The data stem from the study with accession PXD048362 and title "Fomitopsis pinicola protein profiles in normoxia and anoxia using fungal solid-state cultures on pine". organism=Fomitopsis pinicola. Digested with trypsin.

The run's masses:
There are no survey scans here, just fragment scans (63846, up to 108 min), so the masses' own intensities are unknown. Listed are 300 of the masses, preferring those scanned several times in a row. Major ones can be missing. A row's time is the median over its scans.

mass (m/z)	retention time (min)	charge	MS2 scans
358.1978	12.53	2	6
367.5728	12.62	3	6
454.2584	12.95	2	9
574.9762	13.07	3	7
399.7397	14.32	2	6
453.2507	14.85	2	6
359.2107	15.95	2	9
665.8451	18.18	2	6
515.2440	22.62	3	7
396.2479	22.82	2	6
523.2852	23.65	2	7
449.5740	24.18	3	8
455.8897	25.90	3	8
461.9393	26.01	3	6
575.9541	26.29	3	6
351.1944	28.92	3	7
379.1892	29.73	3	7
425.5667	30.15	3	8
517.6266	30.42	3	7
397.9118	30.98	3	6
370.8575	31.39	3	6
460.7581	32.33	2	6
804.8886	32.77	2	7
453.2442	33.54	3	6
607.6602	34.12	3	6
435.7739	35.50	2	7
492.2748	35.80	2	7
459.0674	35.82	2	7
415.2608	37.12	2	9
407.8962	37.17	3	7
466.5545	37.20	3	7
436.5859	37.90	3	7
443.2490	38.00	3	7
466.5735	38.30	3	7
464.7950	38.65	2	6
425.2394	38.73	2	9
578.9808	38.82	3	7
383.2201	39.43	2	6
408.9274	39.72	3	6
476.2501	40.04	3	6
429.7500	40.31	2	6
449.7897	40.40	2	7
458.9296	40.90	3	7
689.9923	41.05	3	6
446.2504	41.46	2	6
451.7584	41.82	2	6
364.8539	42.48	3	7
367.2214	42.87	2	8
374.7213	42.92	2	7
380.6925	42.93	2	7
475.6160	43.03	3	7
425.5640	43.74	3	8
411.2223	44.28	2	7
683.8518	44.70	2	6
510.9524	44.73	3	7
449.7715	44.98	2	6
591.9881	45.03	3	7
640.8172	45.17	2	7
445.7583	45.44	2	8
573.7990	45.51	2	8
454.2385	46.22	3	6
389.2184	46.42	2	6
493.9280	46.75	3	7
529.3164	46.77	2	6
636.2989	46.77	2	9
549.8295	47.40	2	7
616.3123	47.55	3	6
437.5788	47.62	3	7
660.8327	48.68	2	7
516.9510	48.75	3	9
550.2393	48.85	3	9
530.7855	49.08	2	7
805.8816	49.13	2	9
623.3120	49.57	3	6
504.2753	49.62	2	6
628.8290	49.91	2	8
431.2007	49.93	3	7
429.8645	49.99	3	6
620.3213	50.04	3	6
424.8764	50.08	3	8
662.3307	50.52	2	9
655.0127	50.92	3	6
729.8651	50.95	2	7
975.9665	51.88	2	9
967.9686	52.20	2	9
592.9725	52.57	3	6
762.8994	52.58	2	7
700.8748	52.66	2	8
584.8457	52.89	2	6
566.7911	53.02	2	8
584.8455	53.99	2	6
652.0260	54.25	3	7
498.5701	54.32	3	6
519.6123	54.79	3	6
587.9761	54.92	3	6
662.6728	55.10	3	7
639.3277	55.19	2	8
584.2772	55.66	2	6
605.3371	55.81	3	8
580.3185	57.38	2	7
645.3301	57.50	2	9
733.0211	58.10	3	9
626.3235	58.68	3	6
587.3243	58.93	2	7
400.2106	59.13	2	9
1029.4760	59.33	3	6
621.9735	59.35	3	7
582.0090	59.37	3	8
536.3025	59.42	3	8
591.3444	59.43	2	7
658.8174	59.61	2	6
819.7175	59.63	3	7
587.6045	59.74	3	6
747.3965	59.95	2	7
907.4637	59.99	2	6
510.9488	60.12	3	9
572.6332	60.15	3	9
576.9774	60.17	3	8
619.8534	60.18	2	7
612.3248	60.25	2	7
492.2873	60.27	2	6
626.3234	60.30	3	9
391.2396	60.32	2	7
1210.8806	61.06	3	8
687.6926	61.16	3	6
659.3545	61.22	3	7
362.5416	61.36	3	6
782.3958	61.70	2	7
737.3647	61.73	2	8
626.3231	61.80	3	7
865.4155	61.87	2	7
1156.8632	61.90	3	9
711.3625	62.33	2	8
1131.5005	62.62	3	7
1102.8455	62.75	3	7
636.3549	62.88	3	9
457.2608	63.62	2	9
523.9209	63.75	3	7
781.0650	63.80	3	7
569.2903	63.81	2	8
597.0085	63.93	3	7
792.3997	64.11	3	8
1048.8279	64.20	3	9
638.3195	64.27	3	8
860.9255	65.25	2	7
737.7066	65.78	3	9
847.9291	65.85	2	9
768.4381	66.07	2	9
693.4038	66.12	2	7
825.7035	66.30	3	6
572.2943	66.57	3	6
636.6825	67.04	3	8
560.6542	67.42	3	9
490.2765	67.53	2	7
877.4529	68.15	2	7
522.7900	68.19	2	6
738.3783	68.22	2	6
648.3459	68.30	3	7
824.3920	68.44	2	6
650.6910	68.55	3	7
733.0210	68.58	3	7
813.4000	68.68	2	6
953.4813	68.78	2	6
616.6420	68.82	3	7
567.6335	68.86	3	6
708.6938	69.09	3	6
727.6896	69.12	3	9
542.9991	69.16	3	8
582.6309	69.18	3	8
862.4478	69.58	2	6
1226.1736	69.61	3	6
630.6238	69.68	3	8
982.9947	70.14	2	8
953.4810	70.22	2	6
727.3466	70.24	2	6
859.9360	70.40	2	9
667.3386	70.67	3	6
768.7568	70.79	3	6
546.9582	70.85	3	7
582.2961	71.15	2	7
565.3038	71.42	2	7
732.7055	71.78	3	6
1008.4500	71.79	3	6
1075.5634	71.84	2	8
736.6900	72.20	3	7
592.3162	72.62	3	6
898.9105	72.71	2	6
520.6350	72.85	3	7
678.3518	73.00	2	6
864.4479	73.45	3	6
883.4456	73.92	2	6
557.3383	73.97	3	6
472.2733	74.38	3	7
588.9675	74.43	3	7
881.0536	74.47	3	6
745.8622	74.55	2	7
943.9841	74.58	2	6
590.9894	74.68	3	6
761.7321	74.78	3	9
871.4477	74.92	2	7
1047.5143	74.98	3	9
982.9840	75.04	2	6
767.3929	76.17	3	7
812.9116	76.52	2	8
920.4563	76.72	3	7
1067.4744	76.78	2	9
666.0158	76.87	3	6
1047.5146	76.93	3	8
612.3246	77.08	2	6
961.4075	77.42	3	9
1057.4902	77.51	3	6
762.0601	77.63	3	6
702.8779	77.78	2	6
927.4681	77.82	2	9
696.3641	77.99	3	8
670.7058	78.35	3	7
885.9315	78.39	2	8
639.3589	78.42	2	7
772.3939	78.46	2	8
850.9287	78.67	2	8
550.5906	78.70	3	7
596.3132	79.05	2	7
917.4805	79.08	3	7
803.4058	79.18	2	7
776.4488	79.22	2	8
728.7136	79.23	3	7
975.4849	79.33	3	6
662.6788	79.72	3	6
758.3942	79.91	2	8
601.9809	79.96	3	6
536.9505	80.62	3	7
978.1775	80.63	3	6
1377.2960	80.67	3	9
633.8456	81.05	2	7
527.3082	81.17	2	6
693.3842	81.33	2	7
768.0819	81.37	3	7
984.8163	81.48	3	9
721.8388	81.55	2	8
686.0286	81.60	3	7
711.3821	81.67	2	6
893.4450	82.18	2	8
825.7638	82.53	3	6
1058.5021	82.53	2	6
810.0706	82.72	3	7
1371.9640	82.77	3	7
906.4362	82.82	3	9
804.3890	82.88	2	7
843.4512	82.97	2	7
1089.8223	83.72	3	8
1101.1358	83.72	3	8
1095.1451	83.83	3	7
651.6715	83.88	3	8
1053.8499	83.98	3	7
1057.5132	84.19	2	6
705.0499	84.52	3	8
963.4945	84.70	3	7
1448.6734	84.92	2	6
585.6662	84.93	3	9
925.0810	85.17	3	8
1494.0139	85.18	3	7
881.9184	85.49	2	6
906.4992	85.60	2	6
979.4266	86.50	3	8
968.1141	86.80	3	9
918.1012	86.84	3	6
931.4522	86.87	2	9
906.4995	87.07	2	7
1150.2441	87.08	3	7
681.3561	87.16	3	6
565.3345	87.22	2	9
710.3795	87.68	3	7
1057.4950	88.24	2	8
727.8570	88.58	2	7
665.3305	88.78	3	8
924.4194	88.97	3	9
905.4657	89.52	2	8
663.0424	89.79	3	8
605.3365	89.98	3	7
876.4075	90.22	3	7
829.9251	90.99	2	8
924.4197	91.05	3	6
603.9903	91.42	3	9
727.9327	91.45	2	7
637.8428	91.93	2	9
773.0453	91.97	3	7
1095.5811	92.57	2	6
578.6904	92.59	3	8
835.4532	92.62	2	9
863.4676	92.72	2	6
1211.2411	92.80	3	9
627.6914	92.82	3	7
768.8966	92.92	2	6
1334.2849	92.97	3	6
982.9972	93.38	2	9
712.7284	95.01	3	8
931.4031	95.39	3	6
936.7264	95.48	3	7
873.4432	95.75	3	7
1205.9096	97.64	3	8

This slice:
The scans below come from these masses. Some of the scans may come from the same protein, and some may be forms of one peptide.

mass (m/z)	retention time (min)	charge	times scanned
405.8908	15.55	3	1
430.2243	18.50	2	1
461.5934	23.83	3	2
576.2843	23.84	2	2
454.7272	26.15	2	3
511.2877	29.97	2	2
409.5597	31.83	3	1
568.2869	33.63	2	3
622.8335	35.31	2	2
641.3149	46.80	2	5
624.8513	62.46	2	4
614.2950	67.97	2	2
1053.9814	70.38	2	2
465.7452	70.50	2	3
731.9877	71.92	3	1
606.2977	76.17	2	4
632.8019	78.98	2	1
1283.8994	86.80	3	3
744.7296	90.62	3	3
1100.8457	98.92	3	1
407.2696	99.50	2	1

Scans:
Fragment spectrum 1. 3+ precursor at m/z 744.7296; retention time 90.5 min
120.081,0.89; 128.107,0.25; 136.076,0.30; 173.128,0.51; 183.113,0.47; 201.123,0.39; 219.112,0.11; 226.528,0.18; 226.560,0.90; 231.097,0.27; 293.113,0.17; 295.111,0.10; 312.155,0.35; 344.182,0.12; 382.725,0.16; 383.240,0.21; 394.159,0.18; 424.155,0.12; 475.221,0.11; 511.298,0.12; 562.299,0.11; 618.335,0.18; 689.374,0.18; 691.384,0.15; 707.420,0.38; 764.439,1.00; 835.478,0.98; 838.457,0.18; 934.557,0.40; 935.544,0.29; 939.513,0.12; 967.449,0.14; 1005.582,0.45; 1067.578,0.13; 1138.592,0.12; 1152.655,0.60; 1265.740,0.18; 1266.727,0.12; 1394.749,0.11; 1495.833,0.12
Peak assignments:
383.240  y3 +HVK
511.298  y4 +Q
707.420  y6 +PV
764.439  y7 +G
382.725  y7++
835.478  y8 +A
934.557  y9 +V
1005.582  y10 +A
1152.655  y11 +F
1265.740  y12 +I
1495.833  y14 +TE
201.123  b2 +VT
967.449  b8
689.374  y13-NH3++
183.113  b2-H2O
312.155  b3-H2O
475.221  b4-H2O
173.128  a2
219.112  internal-FA
231.097  internal-TE
293.113  internal-EY
295.111  internal-YM
344.182  internal-LTE
394.159  internal-TEY
424.155  internal-EYM
120.081  imm. F
136.076  imm. Y
Potential peptides:
1. VTEYMLTEIFAVAGPVQHVK	very strong, 99%
Protein: RRM domain-containing protein (DAEQUDRAFT_7206, A0A165UEL4, Daedalea quercina)

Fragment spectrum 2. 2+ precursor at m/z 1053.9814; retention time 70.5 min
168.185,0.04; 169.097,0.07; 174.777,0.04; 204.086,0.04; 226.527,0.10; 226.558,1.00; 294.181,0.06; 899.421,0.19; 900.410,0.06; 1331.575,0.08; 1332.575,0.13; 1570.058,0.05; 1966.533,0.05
Peak assignments:
294.181  y2 +FK
899.421  y7
1331.575  y11
169.097  b2 +AP
Potential peptides:
1. APITTEYPYGDPSEEYFK	weak, 60%
2. anything else	weak, 40%
Protein: Carboxylic ester hydrolase (FOMPIDRAFT_147026, S8FFC3, Fomitopsis schrenkii), if the peptide is right

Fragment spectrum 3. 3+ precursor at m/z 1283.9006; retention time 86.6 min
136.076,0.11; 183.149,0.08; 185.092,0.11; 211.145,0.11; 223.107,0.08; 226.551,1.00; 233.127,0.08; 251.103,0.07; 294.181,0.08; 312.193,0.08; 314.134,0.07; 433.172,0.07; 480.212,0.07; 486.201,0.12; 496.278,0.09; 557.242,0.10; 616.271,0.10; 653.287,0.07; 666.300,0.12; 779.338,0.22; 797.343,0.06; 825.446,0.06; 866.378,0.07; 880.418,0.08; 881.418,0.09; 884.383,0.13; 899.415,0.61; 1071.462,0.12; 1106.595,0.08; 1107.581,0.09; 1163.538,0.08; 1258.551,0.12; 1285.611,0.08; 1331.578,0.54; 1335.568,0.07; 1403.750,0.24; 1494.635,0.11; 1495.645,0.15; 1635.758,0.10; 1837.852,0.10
Peak assignments:
294.181  y2 +FK
899.415  y7
1071.462  y9 +GD
1331.578  y11 +PY
666.300  y11++
1494.635  y12 +Y
251.103  b2 +SY
480.212  b4 +QT
797.343  b7 +PGY
884.383  b8 +S
1258.551  b11 +PNY
881.418  y7-H2O
616.271  b6-H2O
779.338  b7-H2O
866.378  b8-H2O
223.107  a2
183.149  internal-PI-CO
185.092  internal-SP
211.145  internal-PI
312.193  internal-PIT
314.134  internal-PSE
433.172  internal-PYGD
486.201  internal-PVC[Carbamidomethyl]E
557.242  internal-PVC[Carbamidomethyl]EA
136.076  imm. Y
1495.645  y12 isotope
Potential peptides:
1. SYQTPGYSPNYPVC[Carbamidomethyl]EAPITTEYPYGDPSEEYFK	strong, 90%
Protein: Carboxylic ester hydrolase (FOMPIDRAFT_147026, S8FFC3, Fomitopsis schrenkii)

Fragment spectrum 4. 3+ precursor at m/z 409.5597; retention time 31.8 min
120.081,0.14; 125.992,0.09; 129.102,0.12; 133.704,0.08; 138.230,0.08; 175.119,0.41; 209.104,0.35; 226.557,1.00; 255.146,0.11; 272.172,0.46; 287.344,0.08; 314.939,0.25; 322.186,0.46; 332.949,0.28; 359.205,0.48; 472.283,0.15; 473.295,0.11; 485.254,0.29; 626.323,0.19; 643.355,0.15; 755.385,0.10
Peak assignments:
175.119  y1 +R
272.172  y2 +P
359.205  y3 +S
472.283  y4 +L
643.355  y6 +GN
209.104  b2 +AH
322.186  b3 +L
485.254  b4 +Y
755.385  b7 +VGN
255.146  y2-NH3
626.323  y6-NH3
Potential peptides:
1. AHLYVGNLSPR	very strong, 99%
Protein: RRM domain-containing protein (DAEQUDRAFT_7206, A0A165UEL4, Daedalea quercina)

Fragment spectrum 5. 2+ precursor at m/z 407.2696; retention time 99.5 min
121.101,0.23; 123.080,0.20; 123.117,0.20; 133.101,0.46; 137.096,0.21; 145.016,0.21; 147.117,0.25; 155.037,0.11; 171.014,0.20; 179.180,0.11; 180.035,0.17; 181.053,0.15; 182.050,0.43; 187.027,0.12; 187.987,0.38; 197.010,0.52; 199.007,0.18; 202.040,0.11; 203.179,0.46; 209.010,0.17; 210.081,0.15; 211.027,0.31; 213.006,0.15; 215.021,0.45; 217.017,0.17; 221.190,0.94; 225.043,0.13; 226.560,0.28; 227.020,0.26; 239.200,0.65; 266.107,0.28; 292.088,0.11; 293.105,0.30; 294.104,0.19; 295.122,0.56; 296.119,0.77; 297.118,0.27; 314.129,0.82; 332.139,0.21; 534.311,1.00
Peak assignments: nothing assigned
Potential peptides: unidentified

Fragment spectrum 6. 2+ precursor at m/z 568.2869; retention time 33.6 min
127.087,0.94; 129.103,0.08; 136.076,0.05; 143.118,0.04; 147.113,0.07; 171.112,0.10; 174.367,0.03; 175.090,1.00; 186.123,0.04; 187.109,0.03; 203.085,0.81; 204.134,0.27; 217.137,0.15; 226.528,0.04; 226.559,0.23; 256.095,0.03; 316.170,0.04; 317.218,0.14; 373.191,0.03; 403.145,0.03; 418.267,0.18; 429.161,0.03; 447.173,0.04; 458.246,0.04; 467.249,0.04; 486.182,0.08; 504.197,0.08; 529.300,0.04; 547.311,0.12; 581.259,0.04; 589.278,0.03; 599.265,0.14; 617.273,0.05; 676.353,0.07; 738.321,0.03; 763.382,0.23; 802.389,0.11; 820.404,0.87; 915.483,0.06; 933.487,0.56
Peak assignments:
147.113  y1 +K
204.134  y2 +G
317.218  y3 +I
418.267  y4 +T
547.311  y5 +E
676.353  y6 +E
763.382  y7 +S
820.404  y8 +G
933.487  y9 +L
467.249  y9++
203.085  b2 +AM
316.170  b3 +L
373.191  b4 +G
129.103  y1-H2O
186.123  y2-H2O
187.109  y2-NH3
529.300  y5-H2O
802.389  y8-H2O
915.483  y9-H2O
458.246  y9-H2O++
175.090  a2
143.118  internal-LG-CO
171.112  internal-LG
403.145  internal-GSEE
447.173  internal-SEET
Potential peptides:
1. AMLGSEETIGK	very strong, 99%
Protein: Carboxylic ester hydrolase (FOMPIDRAFT_147026, S8FFC3, Fomitopsis schrenkii)

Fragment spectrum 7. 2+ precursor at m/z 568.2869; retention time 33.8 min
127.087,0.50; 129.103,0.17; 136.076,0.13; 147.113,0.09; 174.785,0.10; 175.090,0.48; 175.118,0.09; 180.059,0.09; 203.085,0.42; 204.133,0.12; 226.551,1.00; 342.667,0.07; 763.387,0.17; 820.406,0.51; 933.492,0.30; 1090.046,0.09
The same precursor as scan 6 and at about the same time. Shared peaks include that scan's b2, y1, y2, y7, y8 and y9.
Peak assignments:
147.113  y1 +K
204.133  y2 +G
763.387  y7
820.406  y8 +G
933.492  y9 +L
203.085  b2 +AM
129.103  y1-H2O
175.090  a2
Potential peptides:
1. AMLGSEETIGK	very strong, 99%
Protein: Carboxylic ester hydrolase (FOMPIDRAFT_147026, S8FFC3, Fomitopsis schrenkii)

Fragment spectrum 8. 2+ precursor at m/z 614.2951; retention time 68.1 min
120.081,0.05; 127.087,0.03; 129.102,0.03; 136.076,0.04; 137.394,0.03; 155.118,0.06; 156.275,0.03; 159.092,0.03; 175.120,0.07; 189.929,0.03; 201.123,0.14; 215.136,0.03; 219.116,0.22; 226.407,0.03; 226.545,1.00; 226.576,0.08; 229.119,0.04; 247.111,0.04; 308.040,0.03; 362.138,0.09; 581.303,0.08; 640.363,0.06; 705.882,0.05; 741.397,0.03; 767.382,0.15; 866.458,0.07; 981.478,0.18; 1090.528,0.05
Peak assignments:
175.120  y1 +R
581.303  y5
767.382  y6 +W
866.458  y7 +V
981.478  y8 +D
247.111  b2 +M[Oxidation]V
362.138  b3 +D
219.116  a2
120.081  imm. F
159.092  imm. W
Potential peptides:
1. M[Oxidation]VDVWTSFAR	very strong, 99%
Protein: Carboxylic ester hydrolase (FOMPIDRAFT_147026, S8FFC3, Fomitopsis schrenkii)

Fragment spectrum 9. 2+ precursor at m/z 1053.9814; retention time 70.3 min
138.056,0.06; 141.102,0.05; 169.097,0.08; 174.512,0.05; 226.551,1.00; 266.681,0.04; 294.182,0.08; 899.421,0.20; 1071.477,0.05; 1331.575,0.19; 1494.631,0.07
Against scan 3, the neutral mass is about 1742.73 Da lighter. Shared peaks include that scan's y2, y7, y9, y11 and y12.
Peak assignments:
294.182  y2 +FK
899.421  y7
1071.477  y9 +GD
1331.575  y11 +PY
1494.631  y12 +Y
169.097  b2 +AP
141.102  a2
Potential peptides:
1. APITTEYPYGDPSEEYFK	strong, 90%
Protein: Carboxylic ester hydrolase (FOMPIDRAFT_147026, S8FFC3, Fomitopsis schrenkii)

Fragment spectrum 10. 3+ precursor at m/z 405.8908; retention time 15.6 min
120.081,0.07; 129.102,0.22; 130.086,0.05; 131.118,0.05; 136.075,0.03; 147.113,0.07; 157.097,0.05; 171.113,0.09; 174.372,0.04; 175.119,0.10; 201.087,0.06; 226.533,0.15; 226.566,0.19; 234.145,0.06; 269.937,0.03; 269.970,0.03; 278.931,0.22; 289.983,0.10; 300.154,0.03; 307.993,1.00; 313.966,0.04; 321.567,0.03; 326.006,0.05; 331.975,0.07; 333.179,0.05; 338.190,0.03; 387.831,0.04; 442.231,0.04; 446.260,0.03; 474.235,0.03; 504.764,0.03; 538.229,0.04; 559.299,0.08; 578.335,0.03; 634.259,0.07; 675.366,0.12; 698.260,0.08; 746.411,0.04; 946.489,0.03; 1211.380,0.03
Peak assignments:
147.113  y1 +K
234.145  y2 +S
675.366  y6
338.190  y6++
746.411  y7 +A
946.489  y9 +AE
171.113  b2 +LG
129.102  y1-H2O
130.086  y1-NH3
Potential peptides:
1. LGVAEAPTKDSK	strong, 90%
Protein: Thioredoxin domain-containing protein (FOMPIDRAFT_1059979, S8E8V9, Fomitopsis schrenkii)

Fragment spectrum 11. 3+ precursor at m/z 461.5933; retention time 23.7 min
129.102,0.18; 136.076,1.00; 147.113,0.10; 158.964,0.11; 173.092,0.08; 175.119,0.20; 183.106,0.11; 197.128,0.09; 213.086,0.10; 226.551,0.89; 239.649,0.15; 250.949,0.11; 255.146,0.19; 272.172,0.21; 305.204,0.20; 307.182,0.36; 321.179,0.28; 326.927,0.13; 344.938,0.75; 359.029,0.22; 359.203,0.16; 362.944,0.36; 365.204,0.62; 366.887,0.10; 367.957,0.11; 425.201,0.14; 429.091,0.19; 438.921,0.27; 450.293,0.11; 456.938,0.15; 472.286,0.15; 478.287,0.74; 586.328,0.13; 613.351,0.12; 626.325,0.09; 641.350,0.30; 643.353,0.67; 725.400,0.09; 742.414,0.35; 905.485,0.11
Compared with scan 4, the neutral mass is about 156.10 Da heavier. Recurring here: scan 4's y1, y2, y3, y4 and y6. Shifted by that mass: scan 4's b2 to 365.204 (b3 here), b3 to 478.287 (b4 here), b4 to 641.350 (b5 here).
Peak assignments:
175.119  y1 +R
272.172  y2 +P
359.203  y3 +S
472.286  y4 +L
586.328  y5 +N
643.353  y6 +G
742.414  y7 +V
905.485  y8 +Y
365.204  b3 +RAH
183.106  b3++
478.287  b4 +L
239.649  b4++
641.350  b5 +Y
321.179  b5++
255.146  y2-NH3
626.325  y6-NH3
725.400  y7-NH3
450.293  a4
136.076  imm. Y
Potential peptides:
1. RAHLYVGNLSPR	very strong, 99%
Protein: RRM domain-containing protein (DAEQUDRAFT_7206, A0A165UEL4, Daedalea quercina)

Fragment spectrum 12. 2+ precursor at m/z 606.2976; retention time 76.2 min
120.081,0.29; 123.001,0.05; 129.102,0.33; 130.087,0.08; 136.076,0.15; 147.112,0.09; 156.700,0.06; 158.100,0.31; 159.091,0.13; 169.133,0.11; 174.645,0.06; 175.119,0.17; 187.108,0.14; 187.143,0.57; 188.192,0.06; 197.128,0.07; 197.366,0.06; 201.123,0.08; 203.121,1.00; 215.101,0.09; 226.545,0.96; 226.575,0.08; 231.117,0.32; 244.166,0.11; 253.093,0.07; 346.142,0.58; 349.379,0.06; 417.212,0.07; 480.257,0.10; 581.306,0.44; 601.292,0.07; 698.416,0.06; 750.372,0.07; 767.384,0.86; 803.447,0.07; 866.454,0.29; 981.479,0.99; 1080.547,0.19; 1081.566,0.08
Compared with scan 8, this peptide measures about 16.00 Da lighter. The peaks in common include that scan's y1, y5, y6, y7 and y8. Shifted by that mass: scan 8's b2 to 231.117, b3 to 346.142.
Peak assignments:
175.119  y1 +R
480.257  y4 +SFA
581.306  y5 +T
767.384  y6 +W
866.454  y7 +V
981.479  y8 +D
1080.547  y9 +V
231.117  b2 +MV
346.142  b3 +D
203.121  a2
187.108  internal-VD-CO
215.101  internal-VD
120.081  imm. F
159.091  imm. W
Potential peptides:
1. MVDVWTSFAR	very strong, 99%
Protein: Carboxylic ester hydrolase (FOMPIDRAFT_147026, S8FFC3, Fomitopsis schrenkii)

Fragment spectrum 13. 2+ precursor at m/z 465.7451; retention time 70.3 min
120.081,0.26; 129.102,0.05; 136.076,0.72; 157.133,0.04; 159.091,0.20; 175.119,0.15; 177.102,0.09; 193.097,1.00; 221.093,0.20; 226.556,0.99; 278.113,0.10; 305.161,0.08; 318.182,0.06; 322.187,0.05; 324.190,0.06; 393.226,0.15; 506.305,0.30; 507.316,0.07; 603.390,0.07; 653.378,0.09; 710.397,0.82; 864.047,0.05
Peak assignments:
175.119  y1 +R
322.187  y2 +F
393.226  y3 +A
506.305  y4 +L
653.378  y5 +F
710.397  y6 +G
221.093  b2 +GY
278.113  b3 +G
305.161  y2-NH3
193.097  a2
318.182  internal-GFL
120.081  imm. F
136.076  imm. Y
Potential peptides:
1. GYGFLAFR	very strong, 99%
Protein: RRM domain-containing protein (DAEQUDRAFT_7206, A0A165UEL4, Daedalea quercina)

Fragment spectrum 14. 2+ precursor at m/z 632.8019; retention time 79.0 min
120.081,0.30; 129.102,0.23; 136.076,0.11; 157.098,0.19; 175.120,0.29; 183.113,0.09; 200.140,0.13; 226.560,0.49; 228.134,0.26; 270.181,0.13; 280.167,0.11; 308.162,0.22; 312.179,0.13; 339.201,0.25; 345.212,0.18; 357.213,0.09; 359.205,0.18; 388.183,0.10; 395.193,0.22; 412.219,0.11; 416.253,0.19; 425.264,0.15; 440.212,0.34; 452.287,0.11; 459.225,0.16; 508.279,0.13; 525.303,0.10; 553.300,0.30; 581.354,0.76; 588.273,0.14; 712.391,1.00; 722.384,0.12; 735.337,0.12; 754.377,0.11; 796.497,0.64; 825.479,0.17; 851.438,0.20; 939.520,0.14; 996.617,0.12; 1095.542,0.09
Peak assignments:
175.120  y1 +R
359.205  y3 +PS
588.273  y6 +GGD
735.337  y7 +F
388.183  b3 +[Gln->pyro-Glu]-QYI
459.225  b4 +A
120.081  imm. F
136.076  imm. Y
Potential peptides:
1. [Gln->pyro-Glu]-QYIAAFGGDPSR	very strong, 99%
Protein: Carboxylic ester hydrolase (FOMPIDRAFT_147026, S8FFC3, Fomitopsis schrenkii)
Probable second peptide in the scan: GVLSLPALVAPTK (2+), giving b2 157.098, b3 270.181, y3 345.212, b4 357.213, y4 416.253, y8 796.497, y10 996.617

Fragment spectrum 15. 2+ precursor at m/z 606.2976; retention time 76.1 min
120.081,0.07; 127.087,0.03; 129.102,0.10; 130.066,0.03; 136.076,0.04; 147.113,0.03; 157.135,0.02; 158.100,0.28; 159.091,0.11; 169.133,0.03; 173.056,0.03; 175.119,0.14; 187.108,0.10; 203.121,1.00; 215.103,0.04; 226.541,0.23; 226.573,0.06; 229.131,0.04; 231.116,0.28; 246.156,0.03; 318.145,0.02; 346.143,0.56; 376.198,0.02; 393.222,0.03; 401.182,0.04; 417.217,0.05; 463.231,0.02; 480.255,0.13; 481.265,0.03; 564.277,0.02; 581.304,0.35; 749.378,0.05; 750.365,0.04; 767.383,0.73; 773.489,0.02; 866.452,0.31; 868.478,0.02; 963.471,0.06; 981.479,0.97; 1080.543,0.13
The same precursor as scan 12 and at about the same time. Shared peaks include scan 12's b3, y1, y4, y5, y6, y7, y8 and y9.
Peak assignments:
175.119  y1 +R
246.156  y2 +A
393.222  y3 +F
480.255  y4 +S
581.304  y5 +T
767.383  y6 +W
866.452  y7 +V
981.479  y8 +D
1080.543  y9 +V
231.116  b2 +MV
346.143  b3 +D
229.131  y2-NH3
376.198  y3-NH3
463.231  y4-NH3
564.277  y5-NH3
749.378  y6-H2O
963.471  y8-H2O
203.121  a2
318.145  a3
187.108  internal-VD-CO
215.103  internal-VD
401.182  internal-DVW
120.081  imm. F
159.091  imm. W
Potential peptides:
1. MVDVWTSFAR	very strong, 99%
Protein: Carboxylic ester hydrolase (FOMPIDRAFT_147026, S8FFC3, Fomitopsis schrenkii)

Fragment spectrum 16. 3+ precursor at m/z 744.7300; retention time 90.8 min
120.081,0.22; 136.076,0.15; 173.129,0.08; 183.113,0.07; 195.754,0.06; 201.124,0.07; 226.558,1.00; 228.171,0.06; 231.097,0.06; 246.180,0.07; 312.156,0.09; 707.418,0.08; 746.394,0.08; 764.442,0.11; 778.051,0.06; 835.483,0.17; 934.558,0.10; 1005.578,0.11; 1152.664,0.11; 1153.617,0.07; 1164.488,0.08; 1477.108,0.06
Same precursor as scan 1 and at about the same time. Recurring here: scan 1's b2, y6, y7, y8, y9, y10 and y11.
Peak assignments:
246.180  y2 +VK
707.418  y6
764.442  y7 +G
835.483  y8 +A
934.558  y9 +V
1005.578  y10 +A
1152.664  y11 +F
201.124  b2 +VT
228.171  y2-H2O
183.113  b2-H2O
312.156  b3-H2O
173.129  a2
231.097  internal-TE
120.081  imm. F
136.076  imm. Y
Potential peptides:
1. VTEYMLTEIFAVAGPVQHVK	strong, 90%
Protein: RRM domain-containing protein (DAEQUDRAFT_7206, A0A165UEL4, Daedalea quercina)

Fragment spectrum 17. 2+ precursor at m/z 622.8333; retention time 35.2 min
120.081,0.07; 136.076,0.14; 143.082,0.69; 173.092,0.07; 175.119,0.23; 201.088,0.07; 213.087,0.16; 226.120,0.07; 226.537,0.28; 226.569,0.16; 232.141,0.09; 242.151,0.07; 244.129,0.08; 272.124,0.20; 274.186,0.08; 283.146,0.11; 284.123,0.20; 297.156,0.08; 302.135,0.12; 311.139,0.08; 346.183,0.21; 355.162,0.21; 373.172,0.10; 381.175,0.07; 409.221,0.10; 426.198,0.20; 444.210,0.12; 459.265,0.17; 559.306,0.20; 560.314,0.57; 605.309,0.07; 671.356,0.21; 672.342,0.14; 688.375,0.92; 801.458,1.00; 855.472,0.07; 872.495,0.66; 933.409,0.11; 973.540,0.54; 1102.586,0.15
Peak assignments:
175.119  y1 +R
232.141  y2 +G
346.183  y3 +N
459.265  y4 +L
560.314  y5 +T
688.375  y6 +Q
801.458  y7 +L
872.495  y8 +A
973.540  y9 +T
1102.586  y10 +E
143.082  b2 +AA
272.124  b3 +E
373.172  b4 +T
444.210  b5 +A
855.472  y8-NH3
355.162  b4-H2O
426.198  b5-H2O
244.129  a3
173.092  internal-TA
201.088  internal-AE
242.151  internal-LQ
284.123  internal-AET-H2O
302.135  internal-AET
Potential peptides:
1. AAETALQTLNGR	very strong, 99%
Protein: RRM domain-containing protein (DAEQUDRAFT_7206, A0A165UEL4, Daedalea quercina)

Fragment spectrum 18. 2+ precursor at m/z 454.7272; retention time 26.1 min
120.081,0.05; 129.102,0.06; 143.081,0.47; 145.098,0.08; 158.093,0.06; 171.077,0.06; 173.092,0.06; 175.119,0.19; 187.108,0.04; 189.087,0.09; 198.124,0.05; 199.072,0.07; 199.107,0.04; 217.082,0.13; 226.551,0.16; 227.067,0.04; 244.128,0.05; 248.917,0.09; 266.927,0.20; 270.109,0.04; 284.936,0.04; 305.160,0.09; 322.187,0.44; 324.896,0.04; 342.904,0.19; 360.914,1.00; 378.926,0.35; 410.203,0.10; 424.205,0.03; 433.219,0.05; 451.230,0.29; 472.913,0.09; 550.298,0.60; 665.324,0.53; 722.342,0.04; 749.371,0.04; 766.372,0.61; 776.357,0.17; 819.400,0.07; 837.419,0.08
Peak assignments:
175.119  y1 +R
322.187  y2 +F
451.230  y3 +E
550.298  y4 +V
665.324  y5 +D
766.372  y6 +T
143.081  b2 +AA
244.128  b3 +T
158.093  y1-NH3
305.160  y2-NH3
433.219  y3-H2O
819.400  y7-H2O
410.203  y7-H2O++
145.098  internal-AT-CO
173.092  internal-AT
189.087  internal-TD-CO
199.072  internal-TD-H2O
217.082  internal-TD
120.081  imm. F
Potential peptides:
1. AATDVEFR	very strong, 99%
Protein: Carboxylic ester hydrolase (FOMPIDRAFT_147026, S8FFC3, Fomitopsis schrenkii)

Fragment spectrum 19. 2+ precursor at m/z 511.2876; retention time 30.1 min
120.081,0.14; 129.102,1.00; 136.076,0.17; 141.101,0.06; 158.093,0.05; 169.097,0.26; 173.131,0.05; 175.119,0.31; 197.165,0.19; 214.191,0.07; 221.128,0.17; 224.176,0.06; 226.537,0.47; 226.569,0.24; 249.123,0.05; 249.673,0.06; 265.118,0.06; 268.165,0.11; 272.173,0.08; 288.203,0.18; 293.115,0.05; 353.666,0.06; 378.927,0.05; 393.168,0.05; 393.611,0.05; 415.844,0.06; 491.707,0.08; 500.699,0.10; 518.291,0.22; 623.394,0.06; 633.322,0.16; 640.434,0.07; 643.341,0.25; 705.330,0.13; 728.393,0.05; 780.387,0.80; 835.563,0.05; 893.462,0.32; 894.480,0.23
Peak assignments:
175.119  y1 +R
288.203  y2 +I
518.291  y4 +TE
633.322  y5 +D
780.387  y6 +F
893.462  y7 +I
158.093  y1-NH3
224.176  b2-H2O
214.191  a2
120.081  imm. F
Potential peptides:
1. KIFDTEIR	very strong, 99%
Protein: RRM domain-containing protein (DAEQUDRAFT_7206, A0A165UEL4, Daedalea quercina)

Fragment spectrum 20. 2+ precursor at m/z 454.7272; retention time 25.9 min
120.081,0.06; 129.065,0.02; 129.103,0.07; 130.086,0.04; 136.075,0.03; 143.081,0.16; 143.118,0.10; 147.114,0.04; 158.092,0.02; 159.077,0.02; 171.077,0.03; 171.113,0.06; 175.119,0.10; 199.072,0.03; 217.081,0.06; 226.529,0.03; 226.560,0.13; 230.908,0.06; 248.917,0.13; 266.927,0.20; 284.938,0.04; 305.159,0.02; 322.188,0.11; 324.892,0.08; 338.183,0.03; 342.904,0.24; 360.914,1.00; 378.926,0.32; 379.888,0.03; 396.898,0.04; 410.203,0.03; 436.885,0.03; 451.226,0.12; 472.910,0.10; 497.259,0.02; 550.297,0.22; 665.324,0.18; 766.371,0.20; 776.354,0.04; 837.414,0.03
The same precursor as scan 18 and at about the same time. Shared peaks include scan 18's b2, y1, y2, y3, y4, y5 and y6.
Peak assignments:
175.119  y1 +R
322.188  y2 +F
451.226  y3 +E
550.297  y4 +V
665.324  y5 +D
766.371  y6 +T
837.414  y7 +A
143.081  b2 +AA
158.092  y1-NH3
305.159  y2-NH3
410.203  y7-H2O++
120.081  imm. F
Potential peptides:
1. AATDVEFR	very strong, 99%
Protein: Carboxylic ester hydrolase (FOMPIDRAFT_147026, S8FFC3, Fomitopsis schrenkii)

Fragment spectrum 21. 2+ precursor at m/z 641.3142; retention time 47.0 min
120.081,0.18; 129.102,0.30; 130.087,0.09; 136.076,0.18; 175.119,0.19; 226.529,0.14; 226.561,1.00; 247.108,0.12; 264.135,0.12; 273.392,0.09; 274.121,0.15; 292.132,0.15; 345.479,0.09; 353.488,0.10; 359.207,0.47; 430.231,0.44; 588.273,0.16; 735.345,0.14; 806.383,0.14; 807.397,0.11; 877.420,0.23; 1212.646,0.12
Relative to scan 14, the neutral mass is about 17.02 Da heavier. The peaks in common include that scan's y1, y3, y6 and y7.
Peak assignments:
175.119  y1 +R
359.207  y3 +PS
588.273  y6 +GGD
735.345  y7 +F
806.383  y8 +A
877.420  y9 +A
292.132  b2 +QY
274.121  b2-H2O
264.135  a2
120.081  imm. F
136.076  imm. Y
Potential peptides:
1. QYIAAFGGDPSR	very strong, 99%
Protein: Carboxylic ester hydrolase (FOMPIDRAFT_147026, S8FFC3, Fomitopsis schrenkii)

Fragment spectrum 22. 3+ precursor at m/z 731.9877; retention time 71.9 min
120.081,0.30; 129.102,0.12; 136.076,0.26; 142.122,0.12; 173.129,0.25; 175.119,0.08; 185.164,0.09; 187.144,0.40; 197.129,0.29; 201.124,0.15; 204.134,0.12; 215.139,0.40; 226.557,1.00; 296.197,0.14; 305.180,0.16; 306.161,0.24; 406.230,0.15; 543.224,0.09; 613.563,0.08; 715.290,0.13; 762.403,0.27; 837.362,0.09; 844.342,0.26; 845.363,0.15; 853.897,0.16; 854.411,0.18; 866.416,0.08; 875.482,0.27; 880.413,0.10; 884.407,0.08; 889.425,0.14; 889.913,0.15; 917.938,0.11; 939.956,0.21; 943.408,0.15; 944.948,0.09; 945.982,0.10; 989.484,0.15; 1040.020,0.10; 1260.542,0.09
Peak assignments:
175.119  y1 +R
306.161  y2 +M
715.290  y5 +YMD
844.342  y6 +E
943.408  y7 +V
543.224  b4
884.407  b8
120.081  imm. F
136.076  imm. Y
Potential peptides:
1. NYQHGGLNYGFVEYMDMR	strong, 90%
Protein: RRM domain-containing protein (DAEQUDRAFT_7206, A0A165UEL4, Daedalea quercina)

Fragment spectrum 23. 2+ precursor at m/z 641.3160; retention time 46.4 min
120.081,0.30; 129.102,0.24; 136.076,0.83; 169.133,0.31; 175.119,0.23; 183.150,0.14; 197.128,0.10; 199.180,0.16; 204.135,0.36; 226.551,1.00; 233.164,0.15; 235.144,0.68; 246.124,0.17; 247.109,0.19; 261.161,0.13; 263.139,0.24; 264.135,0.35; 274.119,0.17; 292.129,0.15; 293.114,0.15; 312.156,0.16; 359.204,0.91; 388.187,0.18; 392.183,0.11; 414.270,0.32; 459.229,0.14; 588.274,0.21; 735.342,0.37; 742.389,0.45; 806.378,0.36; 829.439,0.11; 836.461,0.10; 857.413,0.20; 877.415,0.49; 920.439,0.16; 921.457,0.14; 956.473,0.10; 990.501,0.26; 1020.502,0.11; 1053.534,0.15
Same precursor as scan 21. Recurring here: that scan's b2, y1, y3, y6, y7, y8 and y9.
Peak assignments:
175.119  y1 +R
359.204  y3 +PS
588.274  y6 +GGD
735.342  y7 +F
806.378  y8 +A
877.415  y9 +A
990.501  y10 +I
292.129  b2 +QY
274.119  b2-H2O
388.187  b3-NH3
459.229  b4-NH3
264.135  a2
120.081  imm. F
136.076  imm. Y
Potential peptides:
1. QYIAAFGGDPSR	very strong, 99%
Protein: Carboxylic ester hydrolase (FOMPIDRAFT_147026, S8FFC3, Fomitopsis schrenkii)

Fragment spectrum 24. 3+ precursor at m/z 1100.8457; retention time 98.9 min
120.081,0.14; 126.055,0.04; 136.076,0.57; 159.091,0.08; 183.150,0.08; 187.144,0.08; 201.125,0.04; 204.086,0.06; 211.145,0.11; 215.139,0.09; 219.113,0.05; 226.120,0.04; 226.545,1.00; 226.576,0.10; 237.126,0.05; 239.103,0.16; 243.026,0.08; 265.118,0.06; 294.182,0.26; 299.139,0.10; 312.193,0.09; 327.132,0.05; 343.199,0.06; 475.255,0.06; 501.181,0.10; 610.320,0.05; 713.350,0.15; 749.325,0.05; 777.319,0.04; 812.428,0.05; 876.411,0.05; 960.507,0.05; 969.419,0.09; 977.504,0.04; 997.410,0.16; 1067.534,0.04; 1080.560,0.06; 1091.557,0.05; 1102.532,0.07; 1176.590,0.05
Peak assignments:
239.103  y2 +YG
713.350  y6
876.411  y7 +Y
215.139  b2 +TL
343.199  b3 +Q
812.428  b7-H2O
187.144  a2
294.182  internal-PLT-H2O
312.193  internal-PLT
475.255  internal-YPLT
777.319  internal-PQC[Carbamidomethyl]DYL
120.081  imm. F
136.076  imm. Y
159.091  imm. W
Potential peptides:
1. TLQWTSINTAFAEQPQC[Carbamidomethyl]DYLGYPLTYYG	weak, 60%
2. anything else	weak, 40%
Protein: Carboxylic ester hydrolase (FOMPIDRAFT_147026, S8FFC3, Fomitopsis schrenkii), if the peptide is right

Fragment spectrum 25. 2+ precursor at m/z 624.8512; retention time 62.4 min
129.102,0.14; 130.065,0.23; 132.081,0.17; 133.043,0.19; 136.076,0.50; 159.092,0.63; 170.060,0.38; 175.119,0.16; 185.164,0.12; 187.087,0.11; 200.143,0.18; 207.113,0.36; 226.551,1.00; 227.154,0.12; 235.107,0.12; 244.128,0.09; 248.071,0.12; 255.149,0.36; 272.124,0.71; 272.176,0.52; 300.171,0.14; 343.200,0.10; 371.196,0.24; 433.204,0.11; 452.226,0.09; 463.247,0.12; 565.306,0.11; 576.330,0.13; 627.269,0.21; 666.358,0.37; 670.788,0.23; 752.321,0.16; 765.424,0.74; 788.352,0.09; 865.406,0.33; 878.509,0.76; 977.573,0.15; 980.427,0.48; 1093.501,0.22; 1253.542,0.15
Peak assignments:
175.119  y1 +R
452.226  y3 +NY
565.306  y4 +I
666.358  y5 +T
765.424  y6 +V
878.509  y7 +I
977.573  y8 +V
272.124  b3 +GDV
371.196  b4 +V
244.128  a3
343.200  a4
136.076  imm. Y
Potential peptides:
1. GDVVIVTINYR	very strong, 99%
Protein: Carboxylic ester hydrolase (FOMPIDRAFT_147026, S8FFC3, Fomitopsis schrenkii)
Probable second peptide in the scan: WLAYSC[Carbamidomethyl]LDC[Carbamidomethyl]ELC[Carbamidomethyl]RK (3+), giving b2 300.171, y3 463.247, y4 576.330, y6 865.406, y7 980.427, y9 1253.542

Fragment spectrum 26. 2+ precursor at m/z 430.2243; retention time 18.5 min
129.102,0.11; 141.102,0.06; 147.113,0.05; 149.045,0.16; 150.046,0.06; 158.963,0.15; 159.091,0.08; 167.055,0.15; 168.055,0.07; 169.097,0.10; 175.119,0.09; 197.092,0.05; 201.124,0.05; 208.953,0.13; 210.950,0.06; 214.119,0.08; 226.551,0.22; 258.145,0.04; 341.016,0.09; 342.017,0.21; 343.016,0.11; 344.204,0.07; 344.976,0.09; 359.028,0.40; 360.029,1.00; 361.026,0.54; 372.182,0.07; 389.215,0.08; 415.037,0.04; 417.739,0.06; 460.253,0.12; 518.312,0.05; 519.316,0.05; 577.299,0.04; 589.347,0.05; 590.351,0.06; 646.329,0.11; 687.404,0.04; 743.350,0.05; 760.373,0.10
Peak assignments:
147.113  y1 +K
389.215  y3 +NQ
460.253  y4 +A
646.329  y5 +W
760.373  y6 +N
214.119  b2 +VN
129.102  y1-H2O
258.145  y2-NH3
743.350  y6-NH3
197.092  b2-NH3
159.091  imm. W
Potential peptides:
1. VNWANQK	very strong, 99%
Protein: RRM domain-containing protein (DAEQUDRAFT_7206, A0A165UEL4, Daedalea quercina)

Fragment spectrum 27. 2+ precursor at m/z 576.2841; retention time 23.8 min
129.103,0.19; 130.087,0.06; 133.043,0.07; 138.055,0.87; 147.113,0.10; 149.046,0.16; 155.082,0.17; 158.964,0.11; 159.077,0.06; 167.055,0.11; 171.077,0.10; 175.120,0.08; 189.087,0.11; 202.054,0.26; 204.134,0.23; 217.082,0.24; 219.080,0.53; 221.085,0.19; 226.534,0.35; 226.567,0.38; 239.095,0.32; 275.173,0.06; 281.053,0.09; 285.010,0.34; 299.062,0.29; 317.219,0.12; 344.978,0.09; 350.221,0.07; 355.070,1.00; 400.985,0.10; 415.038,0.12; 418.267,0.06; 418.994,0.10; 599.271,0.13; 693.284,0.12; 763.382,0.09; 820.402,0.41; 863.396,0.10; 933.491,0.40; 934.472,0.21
Compared with scan 6, the neutral mass is about 15.99 Da heavier. The peaks in common include that scan's y1, y2, y3, y4, y7, y8 and y9. Shifted by that mass: that scan's b2 to 219.080.
Peak assignments:
147.113  y1 +K
204.134  y2 +G
317.219  y3 +I
418.267  y4 +T
763.382  y7 +SEE
820.402  y8 +G
933.491  y9 +L
219.080  b2 +AM[Oxidation]
129.103  y1-H2O
130.087  y1-NH3
155.082  b2-CH4SO
Potential peptides:
1. AM[Oxidation]LGSEETIGK	very strong, 99%
Protein: Carboxylic ester hydrolase (FOMPIDRAFT_147026, S8FFC3, Fomitopsis schrenkii)

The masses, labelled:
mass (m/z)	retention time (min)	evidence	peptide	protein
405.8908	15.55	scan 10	LGVAEAPTKDSK	Thioredoxin domain-containing protein (S8E8V9)
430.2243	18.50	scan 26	VNWANQK	RRM domain-containing protein (A0A165UEL4)
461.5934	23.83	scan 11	RAHLYVGNLSPR	RRM domain-containing protein (A0A165UEL4)
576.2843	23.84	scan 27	AM[Oxidation]LGSEETIGK	Carboxylic ester hydrolase (S8FFC3)
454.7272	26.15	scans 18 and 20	AATDVEFR	Carboxylic ester hydrolase (S8FFC3)
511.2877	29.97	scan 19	KIFDTEIR	RRM domain-containing protein (A0A165UEL4)
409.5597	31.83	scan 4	AHLYVGNLSPR	RRM domain-containing protein (A0A165UEL4)
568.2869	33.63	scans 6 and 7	AMLGSEETIGK	Carboxylic ester hydrolase (S8FFC3)
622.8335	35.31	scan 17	AAETALQTLNGR	RRM domain-containing protein (A0A165UEL4)
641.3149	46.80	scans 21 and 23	QYIAAFGGDPSR	Carboxylic ester hydrolase (S8FFC3)
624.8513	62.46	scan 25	GDVVIVTINYR	Carboxylic ester hydrolase (S8FFC3)
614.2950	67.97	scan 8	M[Oxidation]VDVWTSFAR	Carboxylic ester hydrolase (S8FFC3)
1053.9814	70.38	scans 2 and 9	APITTEYPYGDPSEEYFK	Carboxylic ester hydrolase (S8FFC3)
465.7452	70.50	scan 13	GYGFLAFR	RRM domain-containing protein (A0A165UEL4)
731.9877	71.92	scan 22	NYQHGGLNYGFVEYMDMR	RRM domain-containing protein (A0A165UEL4)
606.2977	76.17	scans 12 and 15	MVDVWTSFAR	Carboxylic ester hydrolase (S8FFC3)
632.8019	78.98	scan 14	[Gln->pyro-Glu]-QYIAAFGGDPSR	Carboxylic ester hydrolase (S8FFC3)
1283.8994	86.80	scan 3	SYQTPGYSPNYPVC[Carbamidomethyl]EAPITTEYPYGDPSEEYFK	Carboxylic ester hydrolase (S8FFC3)
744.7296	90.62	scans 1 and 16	VTEYMLTEIFAVAGPVQHVK	RRM domain-containing protein (A0A165UEL4)
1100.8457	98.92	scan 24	TLQWTSINTAFAEQPQC[Carbamidomethyl]DYLGYPLTYYG (uncertain)	Carboxylic ester hydrolase (S8FFC3), if the peptide is right
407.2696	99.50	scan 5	unknown	-

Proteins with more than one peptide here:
- Scans 1, 4, 11, 13, 16, 17, 19, 22 and 26: 8 peptides of RRM domain-containing protein (DAEQUDRAFT_7206, A0A165UEL4, Daedalea quercina). These scans cover residues 15-46, 52-89, 149-156 and 180-186 of its 429 residues.
- Scans 3, 6, 7, 8, 9, 12, 14, 15, 18, 20, 21, 23, 25 and 27: 7 peptides of Carboxylic ester hydrolase (FOMPIDRAFT_147026, S8FFC3, Fomitopsis schrenkii). These scans cover residues 183-193, 225-236, 251-261, 418-425, 452-484 and 515-524 of its 595 residues. Scans 2 and 24 may belong here too.